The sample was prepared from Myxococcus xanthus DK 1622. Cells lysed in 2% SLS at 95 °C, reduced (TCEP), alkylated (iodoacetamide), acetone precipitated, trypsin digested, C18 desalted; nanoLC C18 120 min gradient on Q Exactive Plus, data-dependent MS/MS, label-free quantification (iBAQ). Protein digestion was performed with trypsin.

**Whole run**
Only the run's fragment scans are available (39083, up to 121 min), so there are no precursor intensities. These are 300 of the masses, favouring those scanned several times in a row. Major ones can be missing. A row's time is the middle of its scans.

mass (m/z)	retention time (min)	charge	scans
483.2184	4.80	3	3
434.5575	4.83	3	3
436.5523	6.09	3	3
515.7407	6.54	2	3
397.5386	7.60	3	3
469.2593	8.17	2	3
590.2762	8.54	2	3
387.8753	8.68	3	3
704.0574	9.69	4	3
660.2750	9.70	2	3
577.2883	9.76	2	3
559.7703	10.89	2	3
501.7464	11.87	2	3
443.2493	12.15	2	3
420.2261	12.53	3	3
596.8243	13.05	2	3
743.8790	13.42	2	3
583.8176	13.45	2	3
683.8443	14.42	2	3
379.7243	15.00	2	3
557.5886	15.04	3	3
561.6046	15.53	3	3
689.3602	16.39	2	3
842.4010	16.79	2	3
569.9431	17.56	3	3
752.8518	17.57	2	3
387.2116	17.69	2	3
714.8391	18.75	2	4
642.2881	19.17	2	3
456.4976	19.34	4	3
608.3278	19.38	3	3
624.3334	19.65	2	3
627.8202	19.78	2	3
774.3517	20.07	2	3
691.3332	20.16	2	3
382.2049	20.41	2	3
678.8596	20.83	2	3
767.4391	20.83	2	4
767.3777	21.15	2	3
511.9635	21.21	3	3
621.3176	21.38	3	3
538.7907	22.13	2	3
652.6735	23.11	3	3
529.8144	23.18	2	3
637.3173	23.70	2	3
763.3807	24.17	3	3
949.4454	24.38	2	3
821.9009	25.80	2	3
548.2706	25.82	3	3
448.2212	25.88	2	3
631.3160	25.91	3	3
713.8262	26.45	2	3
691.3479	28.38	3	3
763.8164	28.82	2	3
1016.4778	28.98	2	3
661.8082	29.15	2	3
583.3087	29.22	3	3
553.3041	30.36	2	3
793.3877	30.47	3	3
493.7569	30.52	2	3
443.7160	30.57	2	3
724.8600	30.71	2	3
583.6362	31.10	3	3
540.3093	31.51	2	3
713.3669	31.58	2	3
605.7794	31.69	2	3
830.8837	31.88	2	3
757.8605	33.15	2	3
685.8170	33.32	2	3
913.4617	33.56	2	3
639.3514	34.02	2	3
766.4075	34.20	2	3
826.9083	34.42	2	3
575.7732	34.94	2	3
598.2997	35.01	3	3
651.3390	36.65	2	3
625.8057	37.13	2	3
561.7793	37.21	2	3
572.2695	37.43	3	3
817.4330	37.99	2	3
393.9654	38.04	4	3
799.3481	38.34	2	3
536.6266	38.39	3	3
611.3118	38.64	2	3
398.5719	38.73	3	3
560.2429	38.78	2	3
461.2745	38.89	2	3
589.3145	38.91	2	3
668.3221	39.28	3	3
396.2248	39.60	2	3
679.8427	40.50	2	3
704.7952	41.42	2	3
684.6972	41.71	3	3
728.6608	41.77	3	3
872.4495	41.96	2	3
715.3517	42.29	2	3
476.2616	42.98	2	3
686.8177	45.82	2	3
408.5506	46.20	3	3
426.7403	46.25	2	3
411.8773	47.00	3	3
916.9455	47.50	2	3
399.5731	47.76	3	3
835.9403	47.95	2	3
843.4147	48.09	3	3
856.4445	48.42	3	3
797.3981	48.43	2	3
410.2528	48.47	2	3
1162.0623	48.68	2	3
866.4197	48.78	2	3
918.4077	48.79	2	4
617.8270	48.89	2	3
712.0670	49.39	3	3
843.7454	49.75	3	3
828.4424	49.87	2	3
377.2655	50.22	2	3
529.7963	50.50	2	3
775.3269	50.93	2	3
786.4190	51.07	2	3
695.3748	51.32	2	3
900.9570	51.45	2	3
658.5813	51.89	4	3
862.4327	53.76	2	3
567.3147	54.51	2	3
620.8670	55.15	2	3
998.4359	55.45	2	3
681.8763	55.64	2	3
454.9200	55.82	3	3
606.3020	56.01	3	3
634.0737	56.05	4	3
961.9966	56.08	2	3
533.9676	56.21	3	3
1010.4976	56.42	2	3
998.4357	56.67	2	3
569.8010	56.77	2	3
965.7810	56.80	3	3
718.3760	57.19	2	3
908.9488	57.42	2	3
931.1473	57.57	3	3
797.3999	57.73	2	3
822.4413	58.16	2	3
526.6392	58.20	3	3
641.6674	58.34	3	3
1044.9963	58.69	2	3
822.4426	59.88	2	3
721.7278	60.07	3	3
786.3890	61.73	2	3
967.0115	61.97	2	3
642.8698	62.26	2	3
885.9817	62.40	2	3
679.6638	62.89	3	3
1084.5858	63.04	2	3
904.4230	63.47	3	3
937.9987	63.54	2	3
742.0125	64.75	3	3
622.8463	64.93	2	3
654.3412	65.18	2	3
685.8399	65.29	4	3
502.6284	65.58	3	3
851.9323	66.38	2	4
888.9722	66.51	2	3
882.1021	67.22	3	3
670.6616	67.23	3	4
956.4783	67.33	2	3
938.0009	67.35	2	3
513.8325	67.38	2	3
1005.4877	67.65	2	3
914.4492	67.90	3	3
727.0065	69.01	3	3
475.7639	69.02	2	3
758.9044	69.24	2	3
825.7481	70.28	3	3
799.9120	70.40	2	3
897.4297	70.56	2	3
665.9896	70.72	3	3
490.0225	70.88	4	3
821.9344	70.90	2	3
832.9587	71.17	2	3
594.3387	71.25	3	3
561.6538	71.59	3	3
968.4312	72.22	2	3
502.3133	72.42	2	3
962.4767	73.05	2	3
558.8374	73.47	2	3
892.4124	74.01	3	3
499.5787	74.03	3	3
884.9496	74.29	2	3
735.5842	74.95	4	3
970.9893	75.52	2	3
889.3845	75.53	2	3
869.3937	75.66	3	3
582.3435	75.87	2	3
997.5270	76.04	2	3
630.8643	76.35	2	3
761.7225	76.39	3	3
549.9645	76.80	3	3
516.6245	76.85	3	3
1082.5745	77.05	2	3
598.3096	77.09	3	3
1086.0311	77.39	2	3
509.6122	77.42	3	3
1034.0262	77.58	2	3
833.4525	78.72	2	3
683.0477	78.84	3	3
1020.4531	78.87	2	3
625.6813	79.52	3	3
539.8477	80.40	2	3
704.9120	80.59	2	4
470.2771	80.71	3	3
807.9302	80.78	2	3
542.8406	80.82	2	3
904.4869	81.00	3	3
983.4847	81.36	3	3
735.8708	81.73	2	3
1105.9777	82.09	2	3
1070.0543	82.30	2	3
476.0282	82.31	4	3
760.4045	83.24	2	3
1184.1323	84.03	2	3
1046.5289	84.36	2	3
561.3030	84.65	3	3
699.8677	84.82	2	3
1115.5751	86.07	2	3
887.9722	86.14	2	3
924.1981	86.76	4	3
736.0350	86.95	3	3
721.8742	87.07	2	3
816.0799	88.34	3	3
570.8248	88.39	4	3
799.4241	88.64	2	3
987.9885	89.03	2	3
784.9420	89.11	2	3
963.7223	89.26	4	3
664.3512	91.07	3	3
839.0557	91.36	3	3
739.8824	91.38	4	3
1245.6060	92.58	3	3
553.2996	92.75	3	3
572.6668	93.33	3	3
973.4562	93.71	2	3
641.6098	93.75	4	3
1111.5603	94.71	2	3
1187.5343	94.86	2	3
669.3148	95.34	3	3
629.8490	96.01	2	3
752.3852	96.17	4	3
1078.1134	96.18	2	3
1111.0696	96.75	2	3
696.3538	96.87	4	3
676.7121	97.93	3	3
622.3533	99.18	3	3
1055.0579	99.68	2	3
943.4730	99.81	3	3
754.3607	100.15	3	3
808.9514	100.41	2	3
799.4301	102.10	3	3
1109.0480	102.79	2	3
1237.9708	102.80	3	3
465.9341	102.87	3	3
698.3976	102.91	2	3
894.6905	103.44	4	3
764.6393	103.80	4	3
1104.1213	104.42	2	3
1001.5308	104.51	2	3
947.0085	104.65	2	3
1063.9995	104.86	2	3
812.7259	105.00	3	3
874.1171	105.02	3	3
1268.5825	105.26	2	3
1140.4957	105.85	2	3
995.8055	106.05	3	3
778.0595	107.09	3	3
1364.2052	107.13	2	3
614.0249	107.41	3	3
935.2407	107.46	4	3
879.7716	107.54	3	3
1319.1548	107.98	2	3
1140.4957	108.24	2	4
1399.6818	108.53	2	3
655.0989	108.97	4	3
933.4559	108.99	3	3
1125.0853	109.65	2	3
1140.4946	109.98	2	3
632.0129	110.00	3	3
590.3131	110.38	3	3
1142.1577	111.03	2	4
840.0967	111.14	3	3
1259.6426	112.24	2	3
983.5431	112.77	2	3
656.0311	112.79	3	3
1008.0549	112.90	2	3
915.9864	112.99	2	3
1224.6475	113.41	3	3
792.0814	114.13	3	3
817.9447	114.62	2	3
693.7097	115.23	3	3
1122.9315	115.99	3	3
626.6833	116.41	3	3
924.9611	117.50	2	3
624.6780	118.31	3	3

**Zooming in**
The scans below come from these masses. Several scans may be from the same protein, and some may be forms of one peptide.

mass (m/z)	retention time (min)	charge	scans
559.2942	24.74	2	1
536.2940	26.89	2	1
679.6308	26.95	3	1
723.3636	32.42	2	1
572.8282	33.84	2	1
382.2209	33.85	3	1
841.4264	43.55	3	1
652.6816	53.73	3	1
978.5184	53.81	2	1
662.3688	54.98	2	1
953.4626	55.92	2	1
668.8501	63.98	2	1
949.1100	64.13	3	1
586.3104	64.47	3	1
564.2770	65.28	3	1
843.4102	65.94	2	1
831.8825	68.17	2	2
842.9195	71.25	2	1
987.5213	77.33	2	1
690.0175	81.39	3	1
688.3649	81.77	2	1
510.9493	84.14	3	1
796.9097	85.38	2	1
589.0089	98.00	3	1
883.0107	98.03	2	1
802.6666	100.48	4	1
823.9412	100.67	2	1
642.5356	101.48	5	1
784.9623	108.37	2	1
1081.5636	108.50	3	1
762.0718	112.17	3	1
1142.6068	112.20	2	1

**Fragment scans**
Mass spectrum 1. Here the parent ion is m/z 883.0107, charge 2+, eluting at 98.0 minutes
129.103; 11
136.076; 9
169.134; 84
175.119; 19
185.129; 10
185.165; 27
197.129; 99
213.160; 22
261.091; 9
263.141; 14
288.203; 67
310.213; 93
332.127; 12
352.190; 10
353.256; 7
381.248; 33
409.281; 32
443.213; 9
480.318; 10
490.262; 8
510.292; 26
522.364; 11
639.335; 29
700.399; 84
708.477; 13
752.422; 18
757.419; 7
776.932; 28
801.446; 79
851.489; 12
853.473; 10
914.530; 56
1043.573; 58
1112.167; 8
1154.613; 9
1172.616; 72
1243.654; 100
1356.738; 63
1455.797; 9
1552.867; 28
Labelled peaks: internal PV-CO 169.134, y1 175.119, internal LA 185.129, a2 185.165, internal PV 197.129, b2 213.160, y2 288.203, b3 310.213, internal PVLA 381.248, b4 409.281, internal LAEE 443.213, y4 490.262, internal PVLAE 510.292, b5 522.364, internal PVLAEE 639.335, y6 700.399, y14++ 776.932, y7 801.446, b8 851.489, y8 914.530, y9 1043.573, y10-H2O 1154.613, y10 1172.616, y11 1243.654, y12 1356.738, y13 1455.797, y14 1552.867
ID: VLPVLAEEITPISDLR
Probability correct: 0.99
Alternative assignments: none close
Protein: xanthine dehydrogenase (MXAN_3143, Q1D7M7)

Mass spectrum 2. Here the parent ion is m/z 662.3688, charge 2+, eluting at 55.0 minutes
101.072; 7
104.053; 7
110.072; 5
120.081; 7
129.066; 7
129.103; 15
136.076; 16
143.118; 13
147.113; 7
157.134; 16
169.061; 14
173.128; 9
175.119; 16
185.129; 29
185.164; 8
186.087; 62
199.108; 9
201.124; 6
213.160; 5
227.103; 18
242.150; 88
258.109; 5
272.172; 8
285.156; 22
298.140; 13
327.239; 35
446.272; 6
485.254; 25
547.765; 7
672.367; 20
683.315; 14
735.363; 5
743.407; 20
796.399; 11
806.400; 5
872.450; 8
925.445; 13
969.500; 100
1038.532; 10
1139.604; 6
Labelled peaks: internal AG-CO 101.072, internal AG 129.066, a2 157.134, y1 175.119, b2 185.129, internal PE-CO 199.108, internal PE 227.103, b3 242.150, internal PEA 298.140, y4 446.272, y9++ 485.254, y6 672.367, y7 743.407, y8 872.450, y9 969.500, y11 1139.604
ID: LAGLPEAPEGTLR
Probability correct: 0.99
Alternative assignments: none close
Protein: Glycosyl transferase, group 1 (MXAN_1031, Q1DDI1)
Probable second peptide in the scan: GQVIELGGYQMK [z=2] - y1 147.113, b2 186.087, b3 285.156, y6 683.315, y7 796.399, y8 925.445, y9 1038.532

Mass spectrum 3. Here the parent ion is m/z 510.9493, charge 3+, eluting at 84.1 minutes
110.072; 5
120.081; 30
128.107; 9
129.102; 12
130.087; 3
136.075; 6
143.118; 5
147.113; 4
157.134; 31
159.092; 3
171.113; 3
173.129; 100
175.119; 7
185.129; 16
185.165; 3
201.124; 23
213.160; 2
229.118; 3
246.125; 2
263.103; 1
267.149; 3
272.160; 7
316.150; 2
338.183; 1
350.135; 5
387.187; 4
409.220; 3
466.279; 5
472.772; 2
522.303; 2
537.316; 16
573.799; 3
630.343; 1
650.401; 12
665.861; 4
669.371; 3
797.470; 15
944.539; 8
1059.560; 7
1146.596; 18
Labelled peaks: imm(F) 120.081, y1-H2O 129.102, y1-NH3 130.087, imm(Y) 136.075, internal VA-CO 143.118, y1 147.113, internal AL-CO 157.134, internal VA 171.113, a2 173.129, internal AL 185.129, b2 201.124, internal DF 263.103, b3 272.160, internal LSD 316.150, internal SDF 350.135, internal ALSD 387.187, y3 466.279, y7++ 472.772, y4 537.316, y9++ 573.799, y10++ 630.343, y5 650.401, y11++ 665.861, y6 797.470, y7 944.539, y8 1059.560, y9 1146.596
ID: TVALSDFFLAYRK
Probability correct: 0.50
Alternative assignments: TVALSDFFIAYRK (0.50)
Leucine and isoleucine cannot be told apart here.
Protein: xanthine dehydrogenase (MXAN_3143, Q1D7M7)

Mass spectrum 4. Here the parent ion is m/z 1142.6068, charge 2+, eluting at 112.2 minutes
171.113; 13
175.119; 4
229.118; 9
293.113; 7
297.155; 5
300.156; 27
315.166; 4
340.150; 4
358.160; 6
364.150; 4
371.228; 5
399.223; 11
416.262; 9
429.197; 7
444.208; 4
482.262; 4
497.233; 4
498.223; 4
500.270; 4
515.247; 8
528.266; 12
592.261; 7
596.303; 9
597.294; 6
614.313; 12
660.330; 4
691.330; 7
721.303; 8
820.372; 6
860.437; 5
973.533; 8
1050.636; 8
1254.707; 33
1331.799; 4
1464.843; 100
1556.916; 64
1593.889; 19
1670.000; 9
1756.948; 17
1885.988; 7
Labelled peaks: b2 171.113, y1 175.119, internal VE 229.118, internal EY 293.113, b3 300.156, internal EVE-H2O 340.150, internal EVE 358.160, a4 371.228, b4 399.223, y4 416.262, a5 500.270, b5 528.266, y6 660.330, b6 691.330, b7 820.372, y9 973.533, y12 1254.707, y14 1464.843, y15 1593.889, y16 1756.948, y17 1885.988
ID: AVEVEYEPLPAILTVEDAVAR
Probability correct: 0.99
Alternative assignments: none close
Protein: xanthine dehydrogenase (MXAN_3143, Q1D7M7)
Probable second peptide in the scan: NSIEAVIPAGPLAPVEIVIQPR [z=2] - b3 315.166, b4 444.208, b5 515.247, b6 614.313, y9 1050.636, y12 1331.799, y15 1556.916, y16 1670.000

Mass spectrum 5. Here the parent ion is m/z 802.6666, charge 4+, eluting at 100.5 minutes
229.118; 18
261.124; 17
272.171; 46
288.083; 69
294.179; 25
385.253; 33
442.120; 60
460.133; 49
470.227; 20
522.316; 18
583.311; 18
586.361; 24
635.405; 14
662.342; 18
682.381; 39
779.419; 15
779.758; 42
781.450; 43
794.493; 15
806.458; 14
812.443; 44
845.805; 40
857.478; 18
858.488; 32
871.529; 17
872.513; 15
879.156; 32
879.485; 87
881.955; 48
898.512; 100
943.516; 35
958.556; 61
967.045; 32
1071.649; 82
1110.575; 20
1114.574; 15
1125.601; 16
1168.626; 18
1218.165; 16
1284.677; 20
Labelled peaks: internal DI 229.118, y2 272.171, b3 288.083, y3 385.253, b5-H2O 442.120, b5 460.133, y4 522.316, y5 635.405, y21+++ 779.419, y21+++ 13C 779.758, y14++ 806.458, y22+++ 812.443, y7 871.529, y24+++ 879.156, y24+++ 13C 879.485, y16++ 898.512, y8 958.556, y17++ 967.045, y9 1071.649, y21++ 1168.626, y22++ 1218.165
ID: GDDGDITVVSSTQHPSEVQAIISHVLHLPR
Probability correct: 0.99
Alternative assignments: none close
Protein: xanthine dehydrogenase (MXAN_3143, Q1D7M7)

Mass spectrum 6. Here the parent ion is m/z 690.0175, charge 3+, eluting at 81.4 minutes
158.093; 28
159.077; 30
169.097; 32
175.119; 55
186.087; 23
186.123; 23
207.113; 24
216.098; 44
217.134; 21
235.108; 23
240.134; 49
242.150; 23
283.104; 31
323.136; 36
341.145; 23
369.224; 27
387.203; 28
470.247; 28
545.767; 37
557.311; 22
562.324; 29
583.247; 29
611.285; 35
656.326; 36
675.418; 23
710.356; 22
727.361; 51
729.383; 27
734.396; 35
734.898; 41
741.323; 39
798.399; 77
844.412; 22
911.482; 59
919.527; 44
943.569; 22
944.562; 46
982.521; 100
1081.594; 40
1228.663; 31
Labelled peaks: y1-NH3 158.093, internal TG 159.077, internal AP 169.097, y1 175.119, internal QG 186.087, internal APA 240.134, b3-H2O 341.145, internal PAAF 387.203, y4 470.247, internal PAAFVA 557.311, b6-H2O 583.247, y5 656.326, y6 727.361, y14++ 734.396, y14++ 13C 734.898, y7 798.399, y8 911.482, y9 982.521, y10 1081.594, y11 1228.663
ID: ETQGNAPAAFVALAAWHTGR
Probability correct: 0.99
Alternative assignments: none close
Protein: xanthine dehydrogenase (MXAN_3143, Q1D7M7)

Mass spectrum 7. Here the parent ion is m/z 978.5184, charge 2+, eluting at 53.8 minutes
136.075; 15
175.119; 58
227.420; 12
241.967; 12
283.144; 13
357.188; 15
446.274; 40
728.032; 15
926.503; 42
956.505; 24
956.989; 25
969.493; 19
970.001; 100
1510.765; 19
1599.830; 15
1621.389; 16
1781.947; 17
Labelled peaks: y1 175.119, b3 357.188, y4 446.274, b9 926.503, prec-NH3++ 970.001, b14 1510.765, y15 1599.830, b17 1781.947
ID: RAEAVLTGQPWTAETVAR
Probability correct: 0.60
Alternative assignments: none close
Protein: xanthine dehydrogenase (MXAN_3143, Q1D7M7), if the peptide is right

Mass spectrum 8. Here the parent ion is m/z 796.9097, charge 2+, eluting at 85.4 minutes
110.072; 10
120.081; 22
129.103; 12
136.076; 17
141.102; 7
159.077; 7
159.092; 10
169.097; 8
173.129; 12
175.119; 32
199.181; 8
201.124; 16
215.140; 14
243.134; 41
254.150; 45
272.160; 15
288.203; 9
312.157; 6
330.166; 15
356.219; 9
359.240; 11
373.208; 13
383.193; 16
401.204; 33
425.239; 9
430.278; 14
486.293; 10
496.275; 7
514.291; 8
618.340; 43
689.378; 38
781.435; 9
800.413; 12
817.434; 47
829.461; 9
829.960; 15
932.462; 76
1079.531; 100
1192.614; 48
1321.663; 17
Labelled peaks: imm(F) 120.081, b2 159.077, internal SL-CO 173.129, y1 175.119, internal SL 201.124, internal LE-CO 215.140, internal LE 243.134, b3-H2O 254.150, b3 272.160, y2 288.203, internal SLE-H2O 312.157, internal SLE 330.166, internal LEL 356.219, y3 359.240, a4 373.208, b4-H2O 383.193, b4 401.204, y4 430.278, a5 486.293, b5-H2O 496.275, b5 514.291, y6 618.340, y7 689.378, y8-NH3 800.413, y8 817.434, y9 932.462, y10 1079.531, y11 1192.614, y12 1321.663
ID: ASLELFDQAGMAALR
Probability correct: 0.99
Alternative assignments: none close
Protein: Kynureninase (kynU, Q1DDU5)

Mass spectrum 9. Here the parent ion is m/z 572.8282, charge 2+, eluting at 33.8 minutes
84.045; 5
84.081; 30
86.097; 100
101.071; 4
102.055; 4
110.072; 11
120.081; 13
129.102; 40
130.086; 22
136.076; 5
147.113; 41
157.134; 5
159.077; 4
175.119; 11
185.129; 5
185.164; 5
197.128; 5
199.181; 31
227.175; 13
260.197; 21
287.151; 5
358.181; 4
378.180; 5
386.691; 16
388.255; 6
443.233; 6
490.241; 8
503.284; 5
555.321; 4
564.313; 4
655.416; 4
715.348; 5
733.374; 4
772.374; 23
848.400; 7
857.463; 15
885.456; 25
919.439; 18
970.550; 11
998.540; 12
Labelled peaks: imm(E-H2O) 84.045, imm(K-NH3) 84.081, imm(L/I) 86.097, imm(Q) 101.071, imm(E) 102.055, imm(F) 120.081, y1-H2O 129.102, y1-NH3 130.086, y1 147.113, y2 260.197, b2-NH3 287.151, b6++ 358.181, b7-NH3++ 378.180, b7++ 386.691, b8++ 443.233, b4 490.241, prec-NH3++ 564.313, y6 655.416, b6 715.348, b7 772.374, a8 857.463, b8 885.456, a9 970.550, b9 998.540
ID: FRGEPQGLLK
Probability correct: 0.99
Alternative assignments: none close
Protein: Kynureninase (kynU, Q1DDU5)
Probable second peptide in the scan: LLADTEDGLAK [z=2] - b2 227.175, y4 388.255, y5 503.284, y7 733.374, y8 848.400, y9 919.439

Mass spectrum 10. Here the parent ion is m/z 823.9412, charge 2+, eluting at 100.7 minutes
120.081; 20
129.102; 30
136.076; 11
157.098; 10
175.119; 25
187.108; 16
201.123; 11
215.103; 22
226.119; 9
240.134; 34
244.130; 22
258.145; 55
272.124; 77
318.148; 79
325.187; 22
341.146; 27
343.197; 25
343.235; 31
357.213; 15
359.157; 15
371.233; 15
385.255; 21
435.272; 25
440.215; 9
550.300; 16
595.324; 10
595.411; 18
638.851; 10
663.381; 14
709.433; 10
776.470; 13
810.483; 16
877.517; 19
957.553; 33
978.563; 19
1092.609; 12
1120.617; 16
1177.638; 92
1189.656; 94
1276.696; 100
Labelled peaks: imm(F) 120.081, internal GV-CO 129.102, internal GV 157.098, y1 175.119, a2 187.108, b2 215.103, a3 244.130, b3 272.124, internal DGVS 359.157, y3 435.272, b5-H2O 440.215, y4 550.300, y11++ 638.851, y5 663.381, y6 776.470, y7 877.517, y8 978.563, y9 1092.609, y10 1189.656, y11 1276.696
ID: VDGVSPNTTLLDFLR
Probability correct: 0.99
Alternative assignments: none close
Protein: xanthine dehydrogenase (MXAN_3143, Q1D7M7)
Probable second peptide in the scan: LSGLVGYFTNPLPLR [z=2] - b2 201.123, b3 258.145, y3 385.255, y6 709.433, y7 810.483, y8 957.553, y9 1120.617, y10 1177.638

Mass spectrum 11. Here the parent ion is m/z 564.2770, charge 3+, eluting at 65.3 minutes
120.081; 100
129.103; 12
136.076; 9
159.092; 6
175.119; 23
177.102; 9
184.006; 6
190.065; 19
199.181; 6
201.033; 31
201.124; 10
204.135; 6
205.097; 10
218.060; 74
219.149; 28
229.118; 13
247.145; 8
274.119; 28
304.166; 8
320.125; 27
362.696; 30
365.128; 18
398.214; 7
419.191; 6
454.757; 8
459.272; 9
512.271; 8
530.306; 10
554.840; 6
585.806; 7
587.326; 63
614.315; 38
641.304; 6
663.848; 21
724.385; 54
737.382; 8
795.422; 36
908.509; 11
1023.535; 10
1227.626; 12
Labelled peaks: imm(F) 120.081, y1 175.119, internal GF-CO 177.102, a2 190.065, internal DL-CO 201.124, internal GF 205.097, b2 218.060, internal FV-CO 219.149, internal DL 229.118, internal FV 247.145, internal FVG 304.166, internal GFD 320.125, y7++ 362.696, b3 365.128, y8++ 398.214, internal VGFD 419.191, y9++ 454.757, y4 459.272, y10++ 512.271, y5 530.306, y11++ 585.806, y6 587.326, y12++ 614.315, y13++ 663.848, y7 724.385, y14++ 737.382, y8 795.422, y9 908.509, y10 1023.535, y12 1227.626
ID: GC(cam)FVGFDLAHGAGNLR
Probability correct: 0.99
Alternative assignments: none close
Protein: Kynureninase (kynU, Q1DDU5)

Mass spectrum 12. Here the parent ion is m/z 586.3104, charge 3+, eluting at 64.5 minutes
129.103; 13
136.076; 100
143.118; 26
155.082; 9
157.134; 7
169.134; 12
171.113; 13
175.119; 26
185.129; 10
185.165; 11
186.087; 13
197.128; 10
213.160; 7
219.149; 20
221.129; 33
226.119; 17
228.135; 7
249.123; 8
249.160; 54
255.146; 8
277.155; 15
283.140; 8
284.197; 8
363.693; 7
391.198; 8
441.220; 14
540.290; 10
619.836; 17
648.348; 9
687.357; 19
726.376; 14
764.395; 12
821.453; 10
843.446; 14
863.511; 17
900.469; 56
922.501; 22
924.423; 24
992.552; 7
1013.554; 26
Labelled peaks: imm(Y) 136.076, internal LG-CO 143.118, internal GP 155.082, internal AL-CO 157.134, internal LG 171.113, y1 175.119, internal AL 185.129, internal NA 186.087, internal AGP 226.119, internal LN 228.135, a2 249.160, b2 277.155, internal AGPG 283.140, b3 391.198, y3 441.220, y4 540.290, y12++ 619.836, y13++ 648.348, y5 687.357, y7 843.446, y8 900.469, y9 1013.554
ID: YLNAGPGALGGVFVHER
Probability correct: 0.99
Alternative assignments: none close
Protein: Kynureninase (kynU, Q1DDU5)

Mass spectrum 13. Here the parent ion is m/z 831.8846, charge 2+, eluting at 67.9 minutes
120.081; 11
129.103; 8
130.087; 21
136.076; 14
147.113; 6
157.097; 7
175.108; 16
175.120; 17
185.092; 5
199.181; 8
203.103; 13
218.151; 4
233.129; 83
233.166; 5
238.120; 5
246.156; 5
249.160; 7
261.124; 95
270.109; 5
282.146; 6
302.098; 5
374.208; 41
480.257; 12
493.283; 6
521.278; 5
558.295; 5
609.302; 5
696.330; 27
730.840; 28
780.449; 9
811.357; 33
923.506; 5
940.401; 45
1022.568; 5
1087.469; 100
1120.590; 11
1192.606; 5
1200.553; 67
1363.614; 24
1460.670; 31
Labelled peaks: imm(F) 120.081, imm(Y) 136.076, a2 175.108, y1 175.120, b2-H2O 185.092, b2 203.103, internal PY-CO 233.129, y2 246.156, internal PY 261.124, b3-H2O 282.146, internal PYL 374.208, y4 480.257, internal PYLF 521.278, b5-H2O 558.295, y5 609.302, y6 696.330, y12++ 730.840, y7 811.357, y8 940.401, y9 1087.469, y10 1200.553, y11 1363.614, y12 1460.670
ID: TTPYLFEDSESFAR
Probability correct: 0.99
Alternative assignments: none close
Protein: Kynureninase (kynU, Q1DDU5)

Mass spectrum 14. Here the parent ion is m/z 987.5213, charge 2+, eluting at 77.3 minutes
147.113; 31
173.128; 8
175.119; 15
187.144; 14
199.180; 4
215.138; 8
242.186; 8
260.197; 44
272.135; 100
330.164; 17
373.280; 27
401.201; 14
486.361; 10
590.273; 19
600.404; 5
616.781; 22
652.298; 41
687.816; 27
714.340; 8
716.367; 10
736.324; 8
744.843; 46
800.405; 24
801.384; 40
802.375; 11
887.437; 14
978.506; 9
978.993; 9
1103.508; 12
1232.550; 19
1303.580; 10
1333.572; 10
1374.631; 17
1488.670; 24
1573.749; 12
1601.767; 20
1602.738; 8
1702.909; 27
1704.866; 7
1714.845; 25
Labelled peaks: -
ID: unknown

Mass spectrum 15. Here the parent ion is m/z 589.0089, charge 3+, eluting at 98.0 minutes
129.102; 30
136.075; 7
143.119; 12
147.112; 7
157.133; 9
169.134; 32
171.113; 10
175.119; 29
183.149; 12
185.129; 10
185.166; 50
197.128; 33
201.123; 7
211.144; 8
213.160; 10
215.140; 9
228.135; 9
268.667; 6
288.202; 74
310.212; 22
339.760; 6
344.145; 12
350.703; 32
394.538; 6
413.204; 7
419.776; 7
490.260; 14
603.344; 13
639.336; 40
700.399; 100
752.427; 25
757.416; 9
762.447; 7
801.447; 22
The same neutral mass as scan 1, at another charge and at about the same time. Recurring here: scan 1's b2, b3, y1, y2, y4, y6 and y7.
Labelled peaks: internal LA-CO 157.133, internal PV-CO 169.134, y1 175.119, internal LP-CO 183.149, internal LA 185.129, a2 185.166, internal PV 197.128, internal IS 201.123, internal LP 211.144, b2 213.160, internal IT 215.140, y2 288.202, b3 310.212, y6++ 350.703, internal PISD 413.204, y4 490.260, y5 603.344, internal PVLAEE 639.336, y6 700.399, y7 801.447
ID: VLPVLAEEITPISDLR
Probability correct: 0.99
Alternative assignments: none close
Protein: xanthine dehydrogenase (MXAN_3143, Q1D7M7)

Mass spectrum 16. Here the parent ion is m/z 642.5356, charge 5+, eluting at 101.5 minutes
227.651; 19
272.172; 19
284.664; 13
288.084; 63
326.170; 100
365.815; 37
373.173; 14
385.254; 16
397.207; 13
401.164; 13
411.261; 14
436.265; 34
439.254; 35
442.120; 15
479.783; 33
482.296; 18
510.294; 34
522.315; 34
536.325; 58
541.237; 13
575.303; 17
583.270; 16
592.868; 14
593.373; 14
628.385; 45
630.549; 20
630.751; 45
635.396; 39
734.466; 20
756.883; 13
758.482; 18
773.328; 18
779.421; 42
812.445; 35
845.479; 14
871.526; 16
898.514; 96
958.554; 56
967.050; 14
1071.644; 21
Labelled peaks: y2 272.172, b3 288.084, y3 385.254, internal DGDI 401.164, y7++ 436.265, b5-H2O 442.120, y8++ 479.783, y4 522.315, y9++ 536.325, y10++ 592.868, y10++ 13C 593.373, y11++ 628.385, y5 635.396, y6 734.466, b8 773.328, y21+++ 779.421, y22+++ 812.445, y7 871.526, y16++ 898.514, y8 958.554, y17++ 967.050, y9 1071.644
ID: GDDGDITVVSSTQHPSEVQAIISHVLHLPR with an M+1 precursor
Probability correct: 0.98
Alternative assignments: none close
Protein: xanthine dehydrogenase (MXAN_3143, Q1D7M7)

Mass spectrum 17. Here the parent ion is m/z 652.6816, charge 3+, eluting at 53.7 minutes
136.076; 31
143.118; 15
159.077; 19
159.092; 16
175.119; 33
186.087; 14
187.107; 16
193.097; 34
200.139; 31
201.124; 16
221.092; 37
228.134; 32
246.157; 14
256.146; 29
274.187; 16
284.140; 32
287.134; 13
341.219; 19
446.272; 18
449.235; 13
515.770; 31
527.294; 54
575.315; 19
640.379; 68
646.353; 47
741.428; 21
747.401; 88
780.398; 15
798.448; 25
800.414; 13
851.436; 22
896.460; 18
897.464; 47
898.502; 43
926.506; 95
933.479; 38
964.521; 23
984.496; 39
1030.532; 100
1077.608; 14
Labelled peaks: internal TG 159.077, imm(W) 159.092, y1 175.119, internal GQ 186.087, internal TV 201.124, y2 246.157, internal PW-CO 256.146, internal PW 284.140, internal TGQ 287.134, y4 446.272, y9++ 515.770, b5 527.294, y5 575.315, b6 640.379, y6 646.353, b7 741.428, y7 747.401, b8 798.448, b9 926.506, y8 933.479, y9 1030.532
ID: RAEAVLTGQPWTAETVAR
Probability correct: 0.99
Alternative assignments: none close
Protein: xanthine dehydrogenase (MXAN_3143, Q1D7M7)

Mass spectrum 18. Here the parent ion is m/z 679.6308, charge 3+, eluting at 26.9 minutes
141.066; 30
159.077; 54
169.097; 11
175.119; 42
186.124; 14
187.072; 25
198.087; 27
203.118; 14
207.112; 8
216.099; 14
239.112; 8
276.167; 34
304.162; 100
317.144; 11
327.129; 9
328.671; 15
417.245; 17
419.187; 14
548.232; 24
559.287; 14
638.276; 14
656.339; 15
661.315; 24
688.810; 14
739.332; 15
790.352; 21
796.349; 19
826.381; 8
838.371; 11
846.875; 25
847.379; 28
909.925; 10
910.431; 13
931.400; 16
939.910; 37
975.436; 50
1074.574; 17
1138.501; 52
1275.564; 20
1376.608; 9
Labelled peaks: b2-H2O 141.066, b2 159.077, y1 175.119, internal GE 187.072, b3-H2O 198.087, b3 216.099, internal TH 239.112, y2 304.162, internal TNT 317.144, b4-H2O 327.129, y3 419.187, y4 548.232, y5 661.315, y11++ 688.810, y12++ 739.332, y6 790.352, y13++ 796.349, y14-NH3++ 838.371, y14++ 846.875, y14++ 13C 847.379, y16-NH3++ 931.400, y16++ 939.910, y8 975.436, y9 1138.501, y10 1275.564, y11 1376.608
ID: GTGETNTTHYGQELEDER
Probability correct: 0.99
Alternative assignments: none close
Protein: xanthine dehydrogenase (MXAN_3143, Q1D7M7)

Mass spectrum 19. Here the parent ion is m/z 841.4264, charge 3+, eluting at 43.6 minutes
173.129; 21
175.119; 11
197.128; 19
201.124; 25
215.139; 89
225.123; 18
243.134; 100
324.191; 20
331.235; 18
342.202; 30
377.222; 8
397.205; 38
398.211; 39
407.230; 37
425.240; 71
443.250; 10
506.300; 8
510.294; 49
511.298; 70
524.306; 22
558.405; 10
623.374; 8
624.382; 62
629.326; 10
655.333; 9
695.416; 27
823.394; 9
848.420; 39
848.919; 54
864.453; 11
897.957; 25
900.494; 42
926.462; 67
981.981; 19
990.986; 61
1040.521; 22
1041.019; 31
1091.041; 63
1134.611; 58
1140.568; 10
Labelled peaks: internal VT-CO 173.129, internal PV 197.128, internal VT 201.124, a2 215.139, b2-H2O 225.123, b2 243.134, b3-H2O 324.191, b3 342.202, y3 377.222, b4-H2O 425.240, b4 443.250, b5-H2O 524.306, y15++ 848.420, y15++ 13C 848.919, y16++ 897.957, y8 900.494, y17++ 926.462, y18-H2O++ 981.981, y18++ 990.986, y19++ 1040.521, y19++ 13C 1041.019, y20++ 1091.041, y10 1134.611, y21++ 1140.568
ID: ELVTVEGVGSC(cam)EKPHPVQQAMVK
Probability correct: 0.90
Alternative assignments: none close
Protein: xanthine dehydrogenase (MXAN_3143, Q1D7M7)

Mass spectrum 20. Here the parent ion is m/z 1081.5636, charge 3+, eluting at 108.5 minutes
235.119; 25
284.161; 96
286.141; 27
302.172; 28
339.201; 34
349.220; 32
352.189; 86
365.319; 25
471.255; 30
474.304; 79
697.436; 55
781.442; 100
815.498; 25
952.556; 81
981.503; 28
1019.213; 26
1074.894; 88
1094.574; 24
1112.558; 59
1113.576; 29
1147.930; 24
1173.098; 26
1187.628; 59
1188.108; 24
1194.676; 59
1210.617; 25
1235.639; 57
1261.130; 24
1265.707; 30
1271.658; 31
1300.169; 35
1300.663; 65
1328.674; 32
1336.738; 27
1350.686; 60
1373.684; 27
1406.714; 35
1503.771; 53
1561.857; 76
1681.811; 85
Labelled peaks: b3-H2O 284.161, b3 302.172, y4 474.304, y14++ 781.442, y7 815.498, y8 952.556, y10 1194.676, y11 1265.707, y23++ 1271.658, y24++ 1300.169, y24++ 13C 1300.663, y12 1336.738, y25++ 1350.686, y14 1561.857, b16 1681.811
ID: STIIQTGPVHSGLC(cam)TEPQAALEHLLDTVVR
Probability correct: 0.90
Alternative assignments: none close
Protein: DUF3037 domain-containing protein (MXAN_0651, Q1DEK4)

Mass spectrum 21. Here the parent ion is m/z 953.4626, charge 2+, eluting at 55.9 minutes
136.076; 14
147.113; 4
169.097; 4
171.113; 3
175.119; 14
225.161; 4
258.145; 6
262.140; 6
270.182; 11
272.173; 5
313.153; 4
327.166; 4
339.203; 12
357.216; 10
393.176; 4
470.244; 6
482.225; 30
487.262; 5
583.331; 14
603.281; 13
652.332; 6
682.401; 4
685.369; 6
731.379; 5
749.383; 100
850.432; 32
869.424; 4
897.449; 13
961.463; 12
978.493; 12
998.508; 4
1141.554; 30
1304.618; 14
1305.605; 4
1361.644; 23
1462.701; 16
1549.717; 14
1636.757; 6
Labelled peaks: imm(Y) 136.076, y1 147.113, internal GL 171.113, internal GLS 258.145, y2 262.140, b3 270.182, internal QTP 327.166, b4-H2O 339.203, b4 357.216, internal YQT 393.176, y4 482.225, internal PGIGYD 603.281, y6 652.332, y7-H2O 731.379, y7 749.383, y8 850.432, y9-NH3 961.463, y9 978.493, y10 1141.554, y11 1304.618, y12 1361.644, y13 1462.701, y14 1549.717, y15 1636.757
ID: VGLSSTGYYQTPGIGYDK
Probability correct: 0.99
Alternative assignments: none close
Protein: xanthine dehydrogenase (MXAN_3143, Q1D7M7)

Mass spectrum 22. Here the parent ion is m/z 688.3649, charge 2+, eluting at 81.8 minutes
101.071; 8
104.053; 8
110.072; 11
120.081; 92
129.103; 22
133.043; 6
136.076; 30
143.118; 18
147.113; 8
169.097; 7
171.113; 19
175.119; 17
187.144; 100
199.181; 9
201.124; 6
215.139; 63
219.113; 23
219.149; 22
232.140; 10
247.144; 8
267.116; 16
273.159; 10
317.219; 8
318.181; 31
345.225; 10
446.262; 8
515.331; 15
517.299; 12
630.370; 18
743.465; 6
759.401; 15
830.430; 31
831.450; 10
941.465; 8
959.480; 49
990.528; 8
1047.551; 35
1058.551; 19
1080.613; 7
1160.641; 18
Labelled peaks: imm(F) 120.081, a2 143.118, b2 171.113, y1 175.119, internal FV-CO 219.149, y2 232.140, internal FV 247.144, b3 318.181, y3 345.225, y5 515.331, y7 759.401, y8 830.430, y9-H2O 941.465, y9 959.480, y10 1058.551
ID: GLFVEAEDAVLGR
Probability correct: 0.99
Alternative assignments: none close
Protein: Alpha-methylacyl-CoA racemase (MXAN_2964, Q1D850)
Probable second peptide in the scan: TLLGC(cam)SLLAEGLK [z=2] - y1 147.113, b2 215.139, y3 317.219, y4 446.262, y5 517.299, y7 743.465, y9 990.528, y10 1047.551, y11 1160.641

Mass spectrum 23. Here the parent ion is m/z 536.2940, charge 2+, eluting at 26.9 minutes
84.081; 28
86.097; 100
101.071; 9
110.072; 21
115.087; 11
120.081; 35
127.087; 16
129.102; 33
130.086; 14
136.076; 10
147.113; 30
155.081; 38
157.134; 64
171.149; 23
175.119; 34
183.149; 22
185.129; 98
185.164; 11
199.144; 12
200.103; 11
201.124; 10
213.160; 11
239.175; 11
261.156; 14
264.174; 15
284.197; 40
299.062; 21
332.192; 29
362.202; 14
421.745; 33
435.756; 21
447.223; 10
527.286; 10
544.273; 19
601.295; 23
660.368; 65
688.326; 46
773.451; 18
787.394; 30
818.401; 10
Labelled peaks: imm(K-NH3) 84.081, imm(L/I) 86.097, imm(Q) 101.071, y1-H2O 129.102, y1-NH3 130.086, y1 147.113, y3 362.202, y8++ 435.756, prec-H2O++ 527.286, y6 660.368, y7 773.451
ID: GSGPIGQLSQK
Probability correct: 0.99
Alternative assignments: none close
Protein: DUF3037 domain-containing protein (MXAN_0651, Q1DEK4)

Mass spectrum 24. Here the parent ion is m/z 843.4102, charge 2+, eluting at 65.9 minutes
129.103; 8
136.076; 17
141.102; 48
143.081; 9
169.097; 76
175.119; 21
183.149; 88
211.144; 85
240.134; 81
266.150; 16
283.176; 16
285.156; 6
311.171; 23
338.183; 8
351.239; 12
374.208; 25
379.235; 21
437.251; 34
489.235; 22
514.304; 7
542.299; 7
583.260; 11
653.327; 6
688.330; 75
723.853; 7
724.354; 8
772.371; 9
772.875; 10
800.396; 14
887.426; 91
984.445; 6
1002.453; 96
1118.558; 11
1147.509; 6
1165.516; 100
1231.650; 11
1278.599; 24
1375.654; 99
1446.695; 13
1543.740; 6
Labelled peaks: imm(Y) 136.076, internal AP-CO 141.102, b2 143.081, internal AP 169.097, y1 175.119, internal PL-CO 183.149, internal PL 211.144, b3 240.134, internal PAP 266.150, a4 283.176, b4 311.171, y2 338.183, internal PLY 374.208, internal PAPL 379.235, y3 437.251, internal PLYN(deam) 489.235, internal PAPLY 542.299, y9++ 583.260, y5 653.327, y11++ 688.330, y12++ 723.853, y12++ 13C 724.354, y13++ 772.371, y13++ 13C 772.875, y6 800.396, y7 887.426, y8-H2O 984.445, y8 1002.453, y9-H2O 1147.509, y9 1165.516, y10 1278.599, y11 1375.654, y12 1446.695, y13 1543.740
ID: AAPAPLYN(deam)SFTDVYR
Probability correct: 0.99
Alternative assignments: none close
Protein: Kynureninase (kynU, Q1DDU5)

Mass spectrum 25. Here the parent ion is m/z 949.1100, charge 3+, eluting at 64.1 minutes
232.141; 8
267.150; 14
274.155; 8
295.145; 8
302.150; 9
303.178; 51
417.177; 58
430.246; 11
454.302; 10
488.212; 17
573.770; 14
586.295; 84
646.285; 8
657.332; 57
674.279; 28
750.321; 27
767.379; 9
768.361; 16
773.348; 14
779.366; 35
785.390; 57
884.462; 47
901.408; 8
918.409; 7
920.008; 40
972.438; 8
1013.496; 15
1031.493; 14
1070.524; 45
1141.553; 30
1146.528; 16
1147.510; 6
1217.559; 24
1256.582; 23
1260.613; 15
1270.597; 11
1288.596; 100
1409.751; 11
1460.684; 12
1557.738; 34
Labelled peaks: y2 232.141, a2 267.150, b2 295.145, internal PGF 302.150, y3 303.178, internal PGFD 417.177, internal PGFDA 488.212, b11++ 573.770, y6 586.295, y7 657.332, b7 750.321, y8-H2O 767.379, y8-NH3 768.361, y16++ 779.366, y8 785.390, y9 884.462, b9 918.409, b20-H2O++ 972.438, y10 1013.496, b10 1031.493, y11 1070.524, y12 1141.553, b11 1146.528, b12 1217.559, y13 1256.582, b13-H2O 1270.597, b13 1288.596, y15 1460.684, y16 1557.738
ID: FFSGSHSPALDAAPGFDAGEVQAPADAGR
Probability correct: 0.99
Alternative assignments: none close
Protein: xanthine dehydrogenase (MXAN_3143, Q1D7M7)

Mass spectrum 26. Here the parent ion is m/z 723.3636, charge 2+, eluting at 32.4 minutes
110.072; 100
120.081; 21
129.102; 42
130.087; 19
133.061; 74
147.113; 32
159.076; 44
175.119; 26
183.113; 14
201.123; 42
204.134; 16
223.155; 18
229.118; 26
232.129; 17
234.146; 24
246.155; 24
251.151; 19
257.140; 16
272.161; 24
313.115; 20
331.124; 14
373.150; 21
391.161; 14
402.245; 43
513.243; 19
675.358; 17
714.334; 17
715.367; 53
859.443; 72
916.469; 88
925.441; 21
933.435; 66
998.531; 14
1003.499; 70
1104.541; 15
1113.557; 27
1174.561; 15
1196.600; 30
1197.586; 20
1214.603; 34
Labelled peaks: y1 175.119, y2 246.155, y4 402.245, y6 675.358, y8 859.443, y9 916.469, y10 1003.499, y11 1104.541
ID: LNGGTSGPSC(cam)IGVAR
Probability correct: 0.99
Alternative assignments: none close
Protein: Uncharacterized protein (MXAN_6641, Q1CXW5)

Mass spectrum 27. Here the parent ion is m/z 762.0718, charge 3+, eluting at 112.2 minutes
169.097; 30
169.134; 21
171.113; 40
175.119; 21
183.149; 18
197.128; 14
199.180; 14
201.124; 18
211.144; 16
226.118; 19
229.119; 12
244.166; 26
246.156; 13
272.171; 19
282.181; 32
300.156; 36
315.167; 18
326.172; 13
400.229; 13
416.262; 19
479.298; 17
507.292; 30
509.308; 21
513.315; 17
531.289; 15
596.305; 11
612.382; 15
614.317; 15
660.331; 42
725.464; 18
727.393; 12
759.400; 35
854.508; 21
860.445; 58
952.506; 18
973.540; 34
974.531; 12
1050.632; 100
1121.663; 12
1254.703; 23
Same neutral mass as scan 4, at another charge and at about the same time. The peaks in common include that scan's b2, b3, y1, y4, y6, y9 and y12.
Labelled peaks: b2 171.113, y1 175.119, y2 246.156, internal LPA 282.181, b3 300.156, y4 416.262, y5 531.289, y6 660.331, y7 759.400, y8 860.445, y9 973.540, y12 1254.703
ID: AVEVEYEPLPAILTVEDAVAR
Probability correct: 0.99
Alternative assignments: none close
Protein: xanthine dehydrogenase (MXAN_3143, Q1D7M7)
Probable second peptide in the scan: NSIEAVIPAGPLAPVEIVIQPR [z=3] - y2 272.171, b3 315.167, y3 400.229, y4 513.315, y5 612.382, b6 614.317, y6 725.464, y7 854.508, b10 952.506, y9 1050.632, y10 1121.663

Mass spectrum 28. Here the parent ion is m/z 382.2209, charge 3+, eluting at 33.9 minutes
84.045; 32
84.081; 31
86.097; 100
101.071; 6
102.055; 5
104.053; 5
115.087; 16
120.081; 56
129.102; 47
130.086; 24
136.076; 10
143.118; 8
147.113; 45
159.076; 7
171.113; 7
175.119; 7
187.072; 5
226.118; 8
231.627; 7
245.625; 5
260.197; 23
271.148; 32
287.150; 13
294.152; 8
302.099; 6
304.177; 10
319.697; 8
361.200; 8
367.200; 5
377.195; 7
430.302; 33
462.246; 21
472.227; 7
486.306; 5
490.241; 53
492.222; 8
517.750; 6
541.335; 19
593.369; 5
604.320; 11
Same neutral mass as scan 9, at another charge and at about the same time. The peaks in common include scan 9's b4, y1 and y2.
Labelled peaks: imm(E-H2O) 84.045, imm(K-NH3) 84.081, imm(L/I) 86.097, imm(Q) 101.071, imm(E) 102.055, imm(F) 120.081, y1-H2O 129.102, y1-NH3 130.086, internal GL-CO 143.118, y1 147.113, internal GE-CO 159.076, internal GL 171.113, internal GE 187.072, internal PQ 226.118, b4++ 245.625, y2 260.197, b2-NH3 287.150, b5++ 294.152, b2 304.177, y6-NH3++ 319.697, b3 361.200, y4 430.302, a4 462.246, b4-H2O 472.227, b4 490.241, y5-NH3 541.335
ID: FRGEPQGLLK
Probability correct: 0.99
Alternative assignments: none close
Protein: Kynureninase (kynU, Q1DDU5)

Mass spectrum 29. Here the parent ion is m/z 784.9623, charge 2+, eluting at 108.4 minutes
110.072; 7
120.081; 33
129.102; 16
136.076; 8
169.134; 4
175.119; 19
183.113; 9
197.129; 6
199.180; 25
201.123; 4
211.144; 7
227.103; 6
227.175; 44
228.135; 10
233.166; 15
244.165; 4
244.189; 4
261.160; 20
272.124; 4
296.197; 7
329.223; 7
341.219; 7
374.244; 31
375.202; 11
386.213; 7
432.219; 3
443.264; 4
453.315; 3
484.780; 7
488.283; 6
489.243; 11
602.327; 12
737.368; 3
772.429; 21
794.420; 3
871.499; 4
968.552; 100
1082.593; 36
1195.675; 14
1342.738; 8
Labelled peaks: imm(F) 120.081, internal PV-CO 169.134, y1 175.119, internal PV 197.129, a2 199.180, b2 227.175, internal LN 228.135, internal LF-CO 233.166, internal LF 261.160, internal GILG 341.219, b3 374.244, y3 375.202, y4 432.219, y10++ 484.780, y5 489.243, y6 602.327, y8 772.429, y9 871.499, y10 968.552, y11 1082.593, y12 1195.675, y13 1342.738
ID: ILFLNPVGILGGAER
Probability correct: 0.80
Alternative assignments: LLFLNPVGILGGAER (0.20)
Leucine and isoleucine cannot be told apart here.
Protein: Glycosyl transferase, group 1 (MXAN_1031, Q1DDI1)

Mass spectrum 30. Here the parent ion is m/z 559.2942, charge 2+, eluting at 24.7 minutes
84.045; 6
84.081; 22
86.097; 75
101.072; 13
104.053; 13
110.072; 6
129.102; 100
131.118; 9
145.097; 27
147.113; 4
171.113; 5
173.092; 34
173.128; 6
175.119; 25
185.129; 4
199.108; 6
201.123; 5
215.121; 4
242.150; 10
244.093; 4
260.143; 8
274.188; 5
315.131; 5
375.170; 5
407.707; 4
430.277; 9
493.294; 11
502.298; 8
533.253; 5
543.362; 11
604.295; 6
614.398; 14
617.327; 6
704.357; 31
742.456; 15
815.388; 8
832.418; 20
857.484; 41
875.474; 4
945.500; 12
Labelled peaks: imm(E-H2O) 84.045, imm(L/I) 86.097, imm(Q) 101.072, a2 145.097, b2 173.092, y1 175.119, internal AL 185.129, internal LQ 242.150, y2 274.188, y7-H2O++ 407.707, y4 502.298, y5 617.327, y6 704.357, y7-NH3 815.388, y7 832.418, y8 945.500
ID: TALQSDEVVR
Probability correct: 0.99
Alternative assignments: none close
Protein: xanthine dehydrogenase (MXAN_3143, Q1D7M7)

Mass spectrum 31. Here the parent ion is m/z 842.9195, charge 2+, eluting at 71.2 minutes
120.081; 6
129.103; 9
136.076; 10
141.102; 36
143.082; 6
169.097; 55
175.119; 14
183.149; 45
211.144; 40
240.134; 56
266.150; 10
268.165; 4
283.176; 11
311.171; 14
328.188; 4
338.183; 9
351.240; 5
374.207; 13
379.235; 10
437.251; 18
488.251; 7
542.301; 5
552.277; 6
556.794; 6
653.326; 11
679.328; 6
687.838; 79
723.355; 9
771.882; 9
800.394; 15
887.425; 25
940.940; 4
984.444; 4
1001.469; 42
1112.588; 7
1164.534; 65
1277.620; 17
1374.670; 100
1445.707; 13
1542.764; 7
Against scan 24, this peptide measures about 0.98 Da lighter. Recurring here: that scan's b3, b4, y1, y2, y3, y5, y6 and y7. Shifted by that mass, divided by the ion's charge: scan 24's y8 to 1001.469, y9 to 1164.534, y10 to 1277.620, y11 to 1374.670, y11++ to 687.838.
Labelled peaks: imm(F) 120.081, imm(Y) 136.076, internal AP-CO 141.102, b2 143.082, internal AP 169.097, y1 175.119, internal PL-CO 183.149, internal PL 211.144, b3 240.134, internal PAP 266.150, a4 283.176, b4 311.171, y2 338.183, internal PLY 374.207, internal PAPL 379.235, y3 437.251, internal PLYN 488.251, internal PAPLY 542.301, y4 552.277, y5 653.326, y11-NH3++ 679.328, y11++ 687.838, y12++ 723.355, y13++ 771.882, y6 800.394, y7 887.425, y8-NH3 984.444, y8 1001.469, y9 1164.534, y10 1277.620, y11 1374.670, y12 1445.707, y13 1542.764
ID: AAPAPLYNSFTDVYR
Probability correct: 0.99
Alternative assignments: none close
Protein: Kynureninase (kynU, Q1DDU5)

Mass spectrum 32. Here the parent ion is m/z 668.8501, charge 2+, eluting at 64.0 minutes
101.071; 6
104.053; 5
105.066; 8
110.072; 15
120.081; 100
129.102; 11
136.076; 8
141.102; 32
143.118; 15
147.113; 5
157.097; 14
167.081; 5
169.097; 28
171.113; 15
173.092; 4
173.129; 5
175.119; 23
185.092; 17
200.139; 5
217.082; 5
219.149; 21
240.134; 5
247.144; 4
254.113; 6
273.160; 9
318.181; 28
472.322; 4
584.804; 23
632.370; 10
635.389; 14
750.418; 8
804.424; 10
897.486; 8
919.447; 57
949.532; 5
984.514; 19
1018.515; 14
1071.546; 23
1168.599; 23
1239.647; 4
Labelled peaks: imm(F) 120.081, imm(Y) 136.076, a2 141.102, internal PS-CO 157.097, internal PS-H2O 167.081, b2 169.097, y1 175.119, internal PS 185.092, y4 472.322, y10++ 584.804, y5 635.389, y6 750.418, y7 897.486, y8 984.514, y9 1071.546, y10 1168.599, y11 1239.647
ID: PAPSSFDYAIIR
Probability correct: 0.99
Alternative assignments: none close
Protein: DUF3037 domain-containing protein (MXAN_0651, Q1DEK4)

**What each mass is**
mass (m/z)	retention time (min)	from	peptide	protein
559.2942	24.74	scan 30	TALQSDEVVR	xanthine dehydrogenase (Q1D7M7)
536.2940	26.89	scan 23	GSGPIGQLSQK	DUF3037 domain-containing protein (Q1DEK4)
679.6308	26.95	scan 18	GTGETNTTHYGQELEDER	xanthine dehydrogenase (Q1D7M7)
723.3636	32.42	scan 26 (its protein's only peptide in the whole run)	LNGGTSGPSC(cam)IGVAR	Uncharacterized protein (Q1CXW5) (rests on one peptide)
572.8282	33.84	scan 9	FRGEPQGLLK	kynU
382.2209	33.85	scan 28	FRGEPQGLLK	kynU
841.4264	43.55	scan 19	ELVTVEGVGSC(cam)EKPHPVQQAMVK	xanthine dehydrogenase (Q1D7M7)
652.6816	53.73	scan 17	RAEAVLTGQPWTAETVAR	xanthine dehydrogenase (Q1D7M7)
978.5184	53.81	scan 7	RAEAVLTGQPWTAETVAR (uncertain)	xanthine dehydrogenase (Q1D7M7), if the peptide is right
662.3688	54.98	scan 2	LAGLPEAPEGTLR	Glycosyl transferase, group 1 (Q1DDI1)
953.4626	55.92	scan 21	VGLSSTGYYQTPGIGYDK	xanthine dehydrogenase (Q1D7M7)
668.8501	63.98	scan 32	PAPSSFDYAIIR	DUF3037 domain-containing protein (Q1DEK4)
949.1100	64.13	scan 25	FFSGSHSPALDAAPGFDAGEVQAPADAGR	xanthine dehydrogenase (Q1D7M7)
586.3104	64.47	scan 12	YLNAGPGALGGVFVHER	kynU
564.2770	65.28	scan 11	GC(cam)FVGFDLAHGAGNLR	kynU
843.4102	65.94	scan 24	AAPAPLYN(deam)SFTDVYR	kynU
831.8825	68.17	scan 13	TTPYLFEDSESFAR	kynU
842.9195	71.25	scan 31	AAPAPLYNSFTDVYR	kynU
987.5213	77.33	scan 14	unknown	-
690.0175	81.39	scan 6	ETQGNAPAAFVALAAWHTGR	xanthine dehydrogenase (Q1D7M7)
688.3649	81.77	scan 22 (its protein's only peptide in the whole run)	GLFVEAEDAVLGR	Alpha-methylacyl-CoA racemase (Q1D850) (rests on one peptide)
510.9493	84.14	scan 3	TVALSDFFLAYRK (I or L uncertain)	xanthine dehydrogenase (Q1D7M7)
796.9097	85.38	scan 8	ASLELFDQAGMAALR	kynU
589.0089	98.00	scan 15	VLPVLAEEITPISDLR	xanthine dehydrogenase (Q1D7M7)
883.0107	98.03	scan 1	VLPVLAEEITPISDLR	xanthine dehydrogenase (Q1D7M7)
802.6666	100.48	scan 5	GDDGDITVVSSTQHPSEVQAIISHVLHLPR	xanthine dehydrogenase (Q1D7M7)
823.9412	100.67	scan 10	VDGVSPNTTLLDFLR	xanthine dehydrogenase (Q1D7M7)
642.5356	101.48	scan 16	GDDGDITVVSSTQHPSEVQAIISHVLHLPR with an M+1 precursor	xanthine dehydrogenase (Q1D7M7)
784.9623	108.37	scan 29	ILFLNPVGILGGAER (I or L uncertain)	Glycosyl transferase, group 1 (Q1DDI1)
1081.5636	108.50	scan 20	STIIQTGPVHSGLC(cam)TEPQAALEHLLDTVVR	DUF3037 domain-containing protein (Q1DEK4)
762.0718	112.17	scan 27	AVEVEYEPLPAILTVEDAVAR	xanthine dehydrogenase (Q1D7M7)
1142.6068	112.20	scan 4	AVEVEYEPLPAILTVEDAVAR	xanthine dehydrogenase (Q1D7M7)

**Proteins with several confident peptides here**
- Scans 1, 3, 4, 5, 6, 10, 15, 16, 17, 18, 19, 21, 25, 27 and 30: 12 peptides of xanthine dehydrogenase (MXAN_3143, Q1D7M7). These scans cover residues 16-30, 81-103, 332-354, 420-453, 470-498, 608-628, 678-707, 725-744, 872-889 and 1079-1096 of its 1273 residues. Scan 7 may belong here too.
- Scans 2 and 29: 2 peptides of Glycosyl transferase, group 1 (MXAN_1031, Q1DDI1). These scans cover residues 3-17 and 208-220 of its 411 residues.
- Scans 8, 9, 11, 12, 13, 24, 28 and 31: 6 peptides of Kynureninase (kynU, Q1DDU5). These scans cover residues 2-15, 217-232, 250-266, 318-332, 373-382 and 401-415 of its 426 residues.
- Scans 20, 23 and 32: 3 peptides of DUF3037 domain-containing protein (MXAN_0651, Q1DEK4). These scans cover residues 2-13, 77-87 and 98-127 of its 138 residues.